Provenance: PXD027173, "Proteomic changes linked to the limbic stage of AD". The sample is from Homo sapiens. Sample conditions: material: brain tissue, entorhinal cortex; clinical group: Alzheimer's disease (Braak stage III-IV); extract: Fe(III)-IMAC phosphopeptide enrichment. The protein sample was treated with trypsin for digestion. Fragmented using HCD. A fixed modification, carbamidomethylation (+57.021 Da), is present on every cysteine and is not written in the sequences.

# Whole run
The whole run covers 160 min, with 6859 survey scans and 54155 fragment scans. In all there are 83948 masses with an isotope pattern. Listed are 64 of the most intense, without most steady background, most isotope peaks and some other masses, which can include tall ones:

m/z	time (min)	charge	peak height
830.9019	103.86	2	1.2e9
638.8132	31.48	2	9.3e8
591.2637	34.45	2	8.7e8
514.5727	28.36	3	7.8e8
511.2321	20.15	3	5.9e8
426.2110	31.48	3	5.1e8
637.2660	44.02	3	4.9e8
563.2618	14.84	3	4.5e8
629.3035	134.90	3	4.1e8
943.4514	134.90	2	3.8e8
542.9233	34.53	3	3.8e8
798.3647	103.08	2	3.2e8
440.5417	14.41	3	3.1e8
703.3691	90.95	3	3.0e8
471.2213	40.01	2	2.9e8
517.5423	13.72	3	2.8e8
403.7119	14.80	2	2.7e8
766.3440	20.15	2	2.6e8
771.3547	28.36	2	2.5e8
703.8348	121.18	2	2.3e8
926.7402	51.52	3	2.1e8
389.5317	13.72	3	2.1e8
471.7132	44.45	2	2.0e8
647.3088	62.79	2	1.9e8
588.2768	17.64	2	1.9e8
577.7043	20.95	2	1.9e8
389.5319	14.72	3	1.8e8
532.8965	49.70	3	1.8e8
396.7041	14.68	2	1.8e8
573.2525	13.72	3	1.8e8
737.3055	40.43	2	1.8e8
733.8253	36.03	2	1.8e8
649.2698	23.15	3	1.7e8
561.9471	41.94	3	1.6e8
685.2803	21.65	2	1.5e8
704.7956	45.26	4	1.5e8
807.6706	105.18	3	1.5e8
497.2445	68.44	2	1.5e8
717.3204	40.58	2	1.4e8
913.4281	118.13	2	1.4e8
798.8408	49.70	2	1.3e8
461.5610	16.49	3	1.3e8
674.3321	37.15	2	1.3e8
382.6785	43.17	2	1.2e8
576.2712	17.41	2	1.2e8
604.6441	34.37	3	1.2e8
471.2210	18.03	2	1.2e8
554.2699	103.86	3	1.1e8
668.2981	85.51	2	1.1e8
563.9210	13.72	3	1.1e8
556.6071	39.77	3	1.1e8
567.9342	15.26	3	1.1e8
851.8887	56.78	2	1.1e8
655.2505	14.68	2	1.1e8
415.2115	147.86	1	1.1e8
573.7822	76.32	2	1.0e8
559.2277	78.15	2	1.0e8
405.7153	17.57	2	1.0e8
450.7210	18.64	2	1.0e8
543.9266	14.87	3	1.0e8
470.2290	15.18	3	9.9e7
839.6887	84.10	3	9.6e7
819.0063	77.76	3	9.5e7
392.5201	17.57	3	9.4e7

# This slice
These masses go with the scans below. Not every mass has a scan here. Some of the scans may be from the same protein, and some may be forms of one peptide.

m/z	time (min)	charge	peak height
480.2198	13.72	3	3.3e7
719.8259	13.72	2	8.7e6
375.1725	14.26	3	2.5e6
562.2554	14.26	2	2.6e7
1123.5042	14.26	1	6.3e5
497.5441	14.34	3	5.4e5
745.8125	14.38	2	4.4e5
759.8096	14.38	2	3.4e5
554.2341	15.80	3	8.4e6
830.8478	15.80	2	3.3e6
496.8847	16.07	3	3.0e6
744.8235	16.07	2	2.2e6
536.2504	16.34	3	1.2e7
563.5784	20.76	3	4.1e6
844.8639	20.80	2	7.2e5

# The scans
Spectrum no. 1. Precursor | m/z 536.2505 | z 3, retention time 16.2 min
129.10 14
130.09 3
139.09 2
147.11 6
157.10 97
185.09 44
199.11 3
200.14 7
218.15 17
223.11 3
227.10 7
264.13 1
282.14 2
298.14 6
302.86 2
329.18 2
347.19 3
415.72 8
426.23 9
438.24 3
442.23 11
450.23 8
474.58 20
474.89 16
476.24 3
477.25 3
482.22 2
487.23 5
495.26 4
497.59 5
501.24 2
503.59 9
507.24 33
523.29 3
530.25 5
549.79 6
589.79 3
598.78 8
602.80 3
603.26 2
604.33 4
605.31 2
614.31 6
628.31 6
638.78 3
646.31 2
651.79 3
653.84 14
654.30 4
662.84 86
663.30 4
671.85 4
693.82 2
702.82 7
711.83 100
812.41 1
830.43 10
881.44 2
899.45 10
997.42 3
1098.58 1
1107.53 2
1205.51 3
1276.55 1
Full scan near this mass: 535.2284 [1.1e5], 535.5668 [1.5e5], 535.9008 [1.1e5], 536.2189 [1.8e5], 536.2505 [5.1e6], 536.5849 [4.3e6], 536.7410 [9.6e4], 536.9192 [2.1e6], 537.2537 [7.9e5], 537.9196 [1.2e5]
Assignment: SPPEAKS(+79.97)PEKEEAK
Probability: 99%
Source protein: Neurofilament heavy polypeptide (NEFH, P12036)
Peak identities: 147.11: y1 | 218.15: y2 | 347.19: y3 | 476.24: y4 | 604.33: y5 | 830.43: y7 | 415.72: y7 2+ | 997.42: y8 | 598.78: y10 2+ | 663.30: y11 2+ | 711.83: y12 2+ | 474.89: y12 3+ | 507.24: y13 3+ | 185.09: b2 | 282.14: b3 | 482.22: b5 | 129.10: y1-H2O | 130.09: y1-NH3 | 200.14: y2-H2O | 329.18: y3-H2O | 812.41: y7-H2O | 899.45: y8-H3PO4 | 450.23: y8-H3PO4 2+ | 1098.58: y10-H3PO4 | 549.79: y10-H3PO4 2+ | 614.31: y11-H3PO4 2+ | 654.30: y11-H2O 2+ | 662.84: y12-H3PO4 2+ | 702.82: y12-H2O 2+ | 264.13: b3-H2O | 646.31: b12-H3PO4 2+ | 157.10: a2 | 503.59: precursor-H3PO4 3+ | 530.25: precursor-H2O 3+ | 199.11: internal PE-CO | 227.10: internal PE | 298.14: internal PEA | 426.23: internal PEAK | 523.29: internal PPEAK

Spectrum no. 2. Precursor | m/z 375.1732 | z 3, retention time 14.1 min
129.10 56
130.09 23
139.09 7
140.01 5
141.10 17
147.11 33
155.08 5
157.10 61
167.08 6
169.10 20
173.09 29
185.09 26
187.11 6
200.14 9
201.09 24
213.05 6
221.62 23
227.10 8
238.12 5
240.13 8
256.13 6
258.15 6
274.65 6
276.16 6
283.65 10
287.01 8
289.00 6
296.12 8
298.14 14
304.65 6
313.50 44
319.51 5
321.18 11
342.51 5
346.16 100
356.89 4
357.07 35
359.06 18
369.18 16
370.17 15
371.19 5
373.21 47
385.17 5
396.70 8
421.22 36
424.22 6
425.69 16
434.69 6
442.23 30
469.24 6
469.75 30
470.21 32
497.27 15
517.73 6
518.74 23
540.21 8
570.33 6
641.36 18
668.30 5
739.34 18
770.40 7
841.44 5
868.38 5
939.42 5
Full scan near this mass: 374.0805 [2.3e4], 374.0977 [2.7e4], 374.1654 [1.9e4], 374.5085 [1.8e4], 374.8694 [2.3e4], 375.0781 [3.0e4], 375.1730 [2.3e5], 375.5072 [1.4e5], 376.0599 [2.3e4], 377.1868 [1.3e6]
Assignment: SPAEAKS(+79.97)PEK
Probability: 99%
Source protein: Neurofilament heavy polypeptide (NEFH, P12036)
Peak identities: 147.11: y1 | 276.16: y2 | 373.21: y3 | 187.11: y3 2+ | 540.21: y4 | 668.30: y5 | 739.34: y6 | 370.17: y6 2+ | 868.38: y7 | 434.69: y7 2+ | 939.42: y8 | 470.21: y8 2+ | 518.74: y9 2+ | 346.16: y9 3+ | 185.09: b2 | 256.13: b3 | 385.17: b4 | 129.10: y1-H2O | 130.09: y1-NH3 | 258.15: y2-H2O | 442.23: y4-H3PO4 | 221.62: y4-H3PO4 2+ | 570.33: y5-H3PO4 | 641.36: y6-H3PO4 | 321.18: y6-H3PO4 2+ | 770.40: y7-H3PO4 | 425.69: y7-H2O 2+ | 841.44: y8-H3PO4 | 421.22: y8-H3PO4 2+ | 469.75: y9-H3PO4 2+ | 167.08: b2-H2O | 238.12: b3-H2O | 283.65: b6-H2O 2+ | 157.10: a2 | 342.51: precursor-H3PO4 3+ | 141.10: internal PA-CO | 169.10: internal PA | 173.09: internal AE-CO | 200.14: internal AK | 201.09: internal AE | 227.10: internal PE | 298.14: internal PAE | 369.18: internal PAEA | 497.27: internal PAEAK

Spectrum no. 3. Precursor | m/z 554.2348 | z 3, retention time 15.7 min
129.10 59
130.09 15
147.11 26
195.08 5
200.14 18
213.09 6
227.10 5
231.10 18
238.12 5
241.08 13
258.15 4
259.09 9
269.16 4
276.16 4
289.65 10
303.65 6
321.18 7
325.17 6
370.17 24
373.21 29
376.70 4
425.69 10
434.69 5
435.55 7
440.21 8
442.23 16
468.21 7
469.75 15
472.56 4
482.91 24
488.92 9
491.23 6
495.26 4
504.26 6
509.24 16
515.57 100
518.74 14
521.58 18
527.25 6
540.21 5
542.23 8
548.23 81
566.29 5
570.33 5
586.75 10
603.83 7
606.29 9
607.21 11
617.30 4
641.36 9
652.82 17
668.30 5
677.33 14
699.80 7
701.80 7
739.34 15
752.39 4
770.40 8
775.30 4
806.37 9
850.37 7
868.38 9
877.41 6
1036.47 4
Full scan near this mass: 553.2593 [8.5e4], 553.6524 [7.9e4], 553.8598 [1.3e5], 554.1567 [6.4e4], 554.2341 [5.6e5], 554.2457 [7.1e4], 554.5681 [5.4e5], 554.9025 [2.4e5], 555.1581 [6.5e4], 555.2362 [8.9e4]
Against scan 2, the neutral mass is about 537.18 Da heavier. Shared peaks include that scan's y3, y4, y5, y6, y6 2+, y7, y7 2+ and y9 2+.
Assignment: EEAKS(+79.97)PAEAKS(+79.97)PEK
Probability: 99%
Source protein: Neurofilament heavy polypeptide (NEFH, P12036)
Peak identities: 147.11: y1 | 276.16: y2 | 373.21: y3 | 540.21: y4 | 668.30: y5 | 739.34: y6 | 370.17: y6 2+ | 868.38: y7 | 434.69: y7 2+ | 1036.47: y9 | 518.74: y9 2+ | 701.80: y12 2+ | 468.21: y12 3+ | 259.09: b2 | 129.10: y1-H2O | 130.09: y1-NH3 | 258.15: y2-H2O | 442.23: y4-H3PO4 | 570.33: y5-H3PO4 | 641.36: y6-H3PO4 | 321.18: y6-H3PO4 2+ | 770.40: y7-H3PO4 | 850.37: y7-H2O | 425.69: y7-H2O 2+ | 469.75: y9-H3PO4 2+ | 617.30: y11-H3PO4 2+ | 652.82: y12-H3PO4 2+ | 241.08: b2-H2O | 440.21: b4-H2O | 527.25: b5-H3PO4 | 607.21: b5-H2O | 775.30: b7-H2O | 231.10: a2 | 521.58: precursor-H3PO4 3+ | 548.23: precursor-H2O 3+ | 200.14: internal AK | 227.10: internal PE

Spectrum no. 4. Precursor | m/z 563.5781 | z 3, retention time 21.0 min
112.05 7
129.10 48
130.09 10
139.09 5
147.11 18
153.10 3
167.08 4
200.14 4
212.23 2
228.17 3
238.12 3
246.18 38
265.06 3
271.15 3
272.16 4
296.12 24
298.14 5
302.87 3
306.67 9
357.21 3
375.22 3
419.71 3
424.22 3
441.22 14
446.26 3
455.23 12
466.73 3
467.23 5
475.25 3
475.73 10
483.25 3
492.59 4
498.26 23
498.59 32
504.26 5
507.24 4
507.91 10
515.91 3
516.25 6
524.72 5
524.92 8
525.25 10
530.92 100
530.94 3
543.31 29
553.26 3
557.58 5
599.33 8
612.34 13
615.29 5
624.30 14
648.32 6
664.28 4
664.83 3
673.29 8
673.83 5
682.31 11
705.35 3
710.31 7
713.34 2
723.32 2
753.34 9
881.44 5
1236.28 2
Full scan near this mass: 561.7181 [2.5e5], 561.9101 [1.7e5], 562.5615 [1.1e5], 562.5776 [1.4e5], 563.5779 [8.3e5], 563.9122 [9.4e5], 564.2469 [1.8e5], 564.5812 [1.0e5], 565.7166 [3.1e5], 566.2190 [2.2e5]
Assignment: S(+79.97)PEKEEAKS(+79.97)PAEVK
Probability: 99%
Source protein: Neurofilament heavy polypeptide (NEFH, P12036)
Peak identities: 147.11: y1 | 246.18: y2 | 375.22: y3 | 446.26: y4 | 543.31: y5 | 272.16: y5 2+ | 710.31: y6 | 419.71: y7 2+ | 455.23: y8 2+ | 648.32: y11 2+ | 507.91: y13 3+ | 265.06: b2 | 129.10: y1-H2O | 130.09: y1-NH3 | 228.17: y2-H2O | 357.21: y3-H2O | 612.34: y6-H3PO4 | 306.67: y6-H3PO4 2+ | 599.33: y11-H3PO4 2+ | 167.08: b2-H3PO4 | 296.12: b3-H3PO4 | 424.22: b4-H3PO4 | 553.26: b5-H3PO4 | 682.31: b6-H3PO4 | 753.34: b7-H3PO4 | 881.44: b8-H3PO4 | 441.22: b8-H3PO4 2+ | 524.72: b9-H3PO4 2+ | 673.29: b12-H3PO4 2+ | 530.92: precursor-H3PO4 3+ | 557.58: precursor-H2O 3+ | 200.14: internal AK | 298.14: internal PAE

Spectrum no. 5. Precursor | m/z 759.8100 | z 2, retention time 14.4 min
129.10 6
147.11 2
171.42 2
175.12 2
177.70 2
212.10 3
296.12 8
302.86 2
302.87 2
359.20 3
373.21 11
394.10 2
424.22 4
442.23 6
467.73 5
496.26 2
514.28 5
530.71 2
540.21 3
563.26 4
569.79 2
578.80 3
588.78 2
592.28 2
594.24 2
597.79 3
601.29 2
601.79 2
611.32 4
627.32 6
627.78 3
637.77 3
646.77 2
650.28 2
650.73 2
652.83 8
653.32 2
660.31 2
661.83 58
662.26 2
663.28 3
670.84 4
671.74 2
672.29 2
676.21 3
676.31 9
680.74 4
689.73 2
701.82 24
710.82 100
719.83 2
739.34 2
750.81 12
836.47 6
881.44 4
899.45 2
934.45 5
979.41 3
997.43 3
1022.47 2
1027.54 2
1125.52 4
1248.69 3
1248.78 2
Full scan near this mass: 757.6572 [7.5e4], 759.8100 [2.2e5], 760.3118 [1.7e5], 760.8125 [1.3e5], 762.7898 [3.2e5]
Assignment: S(+79.97)PEKEEAKS(+79.97)PEK
Probability: 99%
Source protein: Neurofilament heavy polypeptide (NEFH, P12036)
Peak identities: 147.11: y1 | 373.21: y3 | 540.21: y4 | 739.34: y6 | 997.43: y8 | 1125.52: y9 | 563.26: y9 2+ | 627.78: y10 2+ | 676.31: y11 2+ | 394.10: b3 | 979.41: b8 | 129.10: y1-H2O | 442.23: y4-H3PO4 | 899.45: y8-H3PO4 | 1027.54: y9-H3PO4 | 514.28: y9-H3PO4 2+ | 578.80: y10-H3PO4 2+ | 627.32: y11-H3PO4 2+ | 296.12: b3-H3PO4 | 424.22: b4-H3PO4 | 881.44: b8-H3PO4 | 637.77: b11-H3PO4 2+ | 710.82: precursor-H3PO4 2+ | 750.81: precursor-H2O 2+

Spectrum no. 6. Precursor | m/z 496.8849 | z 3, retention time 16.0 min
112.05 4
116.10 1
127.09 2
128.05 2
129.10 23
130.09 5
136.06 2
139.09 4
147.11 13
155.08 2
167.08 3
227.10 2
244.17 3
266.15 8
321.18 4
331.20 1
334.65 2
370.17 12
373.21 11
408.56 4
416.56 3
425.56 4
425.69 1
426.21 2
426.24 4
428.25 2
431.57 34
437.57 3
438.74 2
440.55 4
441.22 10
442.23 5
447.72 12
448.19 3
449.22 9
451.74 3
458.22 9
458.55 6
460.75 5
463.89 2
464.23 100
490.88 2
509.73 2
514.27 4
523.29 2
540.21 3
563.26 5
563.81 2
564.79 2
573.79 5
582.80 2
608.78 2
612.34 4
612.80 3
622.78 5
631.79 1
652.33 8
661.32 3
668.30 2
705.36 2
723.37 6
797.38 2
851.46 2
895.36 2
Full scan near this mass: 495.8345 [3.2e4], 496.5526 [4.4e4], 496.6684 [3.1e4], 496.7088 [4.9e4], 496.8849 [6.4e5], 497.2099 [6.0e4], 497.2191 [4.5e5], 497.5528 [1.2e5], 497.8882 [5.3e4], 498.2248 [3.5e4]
Assignment: S(+79.97)PVKEEAKS(+79.97)PEK
Probability: 99%
Source protein: Neurofilament heavy polypeptide (NEFH, P12036)
Peak identities: 147.11: y1 | 373.21: y3 | 540.21: y4 | 668.30: y5 | 334.65: y5 2+ | 370.17: y6 2+ | 563.26: y9 2+ | 612.80: y10 2+ | 661.32: y11 2+ | 441.22: y11 3+ | 129.10: y1-H2O | 130.09: y1-NH3 | 442.23: y4-H3PO4 | 321.18: y6-H3PO4 2+ | 425.69: y7-H2O 2+ | 514.27: y9-H3PO4 2+ | 563.81: y10-H3PO4 2+ | 612.34: y11-H3PO4 2+ | 167.08: b2-H3PO4 | 266.15: b3-H3PO4 | 523.29: b5-H3PO4 | 652.33: b6-H3PO4 | 723.37: b7-H3PO4 | 851.46: b8-H3PO4 | 426.24: b8-H3PO4 2+ | 509.73: b9-H3PO4 2+ | 622.78: b11-H3PO4 2+ | 464.23: precursor-H3PO4 3+ | 490.88: precursor-H2O 3+ | 227.10: internal PE | 458.22: internal KEEA

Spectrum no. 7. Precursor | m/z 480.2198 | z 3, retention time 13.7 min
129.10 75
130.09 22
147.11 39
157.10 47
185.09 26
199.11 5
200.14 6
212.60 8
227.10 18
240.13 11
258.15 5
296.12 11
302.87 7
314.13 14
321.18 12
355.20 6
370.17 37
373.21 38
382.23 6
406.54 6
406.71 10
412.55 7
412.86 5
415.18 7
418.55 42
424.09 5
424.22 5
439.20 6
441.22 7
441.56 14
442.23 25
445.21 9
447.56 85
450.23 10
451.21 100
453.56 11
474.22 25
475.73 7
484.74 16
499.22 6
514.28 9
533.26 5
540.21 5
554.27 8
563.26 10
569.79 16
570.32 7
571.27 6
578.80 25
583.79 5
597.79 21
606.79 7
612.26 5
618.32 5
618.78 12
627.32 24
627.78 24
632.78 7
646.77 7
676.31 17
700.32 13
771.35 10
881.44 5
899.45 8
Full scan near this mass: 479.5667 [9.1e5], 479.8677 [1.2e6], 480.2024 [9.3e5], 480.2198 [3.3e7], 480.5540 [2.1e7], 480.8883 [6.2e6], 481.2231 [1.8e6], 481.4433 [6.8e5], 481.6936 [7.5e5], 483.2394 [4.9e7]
Compared with scan 5, the neutral mass is about 79.97 Da lighter. Shared peaks include that scan's y1, y3, y4, y9 2+, y10 2+ and y11 2+. Shifted by that mass: that scan's b3 to 314.13, b8 to 899.45.
Assignment: SPEKEEAKS(+79.97)PEK
Probability: 99%
Source protein: Neurofilament heavy polypeptide (NEFH, P12036)
Peak identities: 147.11: y1 | 373.21: y3 | 540.21: y4 | 370.17: y6 2+ | 499.22: y8 2+ | 563.26: y9 2+ | 627.78: y10 2+ | 676.31: y11 2+ | 451.21: y11 3+ | 185.09: b2 | 314.13: b3 | 442.23: b4 | 571.27: b5 | 700.32: b6 | 771.35: b7 | 899.45: b8 | 450.23: b8 2+ | 646.77: b11 2+ | 129.10: y1-H2O | 130.09: y1-NH3 | 258.15: y2-H2O | 355.20: y3-H2O | 570.32: y5-H3PO4 | 321.18: y6-H3PO4 2+ | 514.28: y9-H3PO4 2+ | 578.80: y10-H3PO4 2+ | 618.78: y10-H2O 2+ | 627.32: y11-H3PO4 2+ | 296.12: b3-H2O | 424.22: b4-H2O | 881.44: b8-H2O | 441.22: b8-H2O 2+ | 484.74: b9-H3PO4 2+ | 533.26: b10-H3PO4 2+ | 597.79: b11-H3PO4 2+ | 157.10: a2 | 447.56: precursor-H3PO4 3+ | 474.22: precursor-H2O 3+ | 199.11: internal PE-CO | 200.14: internal AK | 227.10: internal PE

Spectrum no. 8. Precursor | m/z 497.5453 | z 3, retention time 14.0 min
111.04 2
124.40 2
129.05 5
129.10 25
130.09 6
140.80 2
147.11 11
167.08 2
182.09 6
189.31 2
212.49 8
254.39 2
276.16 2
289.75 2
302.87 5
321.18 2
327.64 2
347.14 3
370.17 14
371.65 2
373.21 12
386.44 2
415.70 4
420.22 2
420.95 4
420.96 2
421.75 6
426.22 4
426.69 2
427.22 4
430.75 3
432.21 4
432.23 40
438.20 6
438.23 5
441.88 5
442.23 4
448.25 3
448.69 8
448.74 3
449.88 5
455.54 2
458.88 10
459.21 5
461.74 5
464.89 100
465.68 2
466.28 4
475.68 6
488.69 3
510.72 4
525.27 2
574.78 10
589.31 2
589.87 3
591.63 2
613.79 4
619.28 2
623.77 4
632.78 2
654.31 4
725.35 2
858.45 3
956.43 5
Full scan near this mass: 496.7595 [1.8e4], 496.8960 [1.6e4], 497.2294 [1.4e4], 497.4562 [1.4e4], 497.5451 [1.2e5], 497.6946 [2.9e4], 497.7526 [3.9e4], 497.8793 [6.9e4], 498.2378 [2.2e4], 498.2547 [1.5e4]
Assignment: S(+79.97)PTKEEAKS(+79.97)PEK
Probability: 99%
Source protein: Neurofilament heavy polypeptide (NEFH, P12036)
Peak identities: 147.11: y1 | 276.16: y2 | 373.21: y3 | 370.17: y6 2+ | 613.79: y10 2+ | 441.88: y11 3+ | 129.10: y1-H2O | 130.09: y1-NH3 | 442.23: y4-H3PO4 | 321.18: y6-H3PO4 2+ | 167.08: b2-H3PO4 | 525.27: b5-H3PO4 | 654.31: b6-H3PO4 | 725.35: b7-H3PO4 | 427.22: b8-H3PO4 2+ | 510.72: b9-H3PO4 2+ | 623.77: b11-H3PO4 2+ | 464.89: precursor-H3PO4 3+

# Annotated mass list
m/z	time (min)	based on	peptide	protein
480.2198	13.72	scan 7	SPEKEEAKS(+79.97)PEK	NEFH
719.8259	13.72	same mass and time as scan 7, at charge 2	SPEKEEAKS(+79.97)PEK	NEFH
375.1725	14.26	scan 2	SPAEAKS(+79.97)PEK	NEFH
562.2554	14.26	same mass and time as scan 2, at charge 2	SPAEAKS(+79.97)PEK	NEFH
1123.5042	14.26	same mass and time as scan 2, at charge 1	SPAEAKS(+79.97)PEK	NEFH
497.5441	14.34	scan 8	S(+79.97)PTKEEAKS(+79.97)PEK	NEFH
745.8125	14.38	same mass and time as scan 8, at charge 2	S(+79.97)PTKEEAKS(+79.97)PEK	NEFH
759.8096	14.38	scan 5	S(+79.97)PEKEEAKS(+79.97)PEK	NEFH
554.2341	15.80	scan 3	EEAKS(+79.97)PAEAKS(+79.97)PEK	NEFH
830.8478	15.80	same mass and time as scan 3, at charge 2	EEAKS(+79.97)PAEAKS(+79.97)PEK	NEFH
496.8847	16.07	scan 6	S(+79.97)PVKEEAKS(+79.97)PEK	NEFH
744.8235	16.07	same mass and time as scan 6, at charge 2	S(+79.97)PVKEEAKS(+79.97)PEK	NEFH
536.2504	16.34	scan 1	SPPEAKS(+79.97)PEKEEAK	NEFH
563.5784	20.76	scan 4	S(+79.97)PEKEEAKS(+79.97)PAEVK	NEFH
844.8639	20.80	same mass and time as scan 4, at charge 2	S(+79.97)PEKEEAKS(+79.97)PAEVK	NEFH

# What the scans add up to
- Scans 1, 2, 3, 4, 5, 6, 7 and 8: 7 peptides of Neurofilament heavy polypeptide (NEFH, P12036). These scans cover residues 522-545, 560-573, 640-651, 654-665 and 696-707 of its 1020 residues.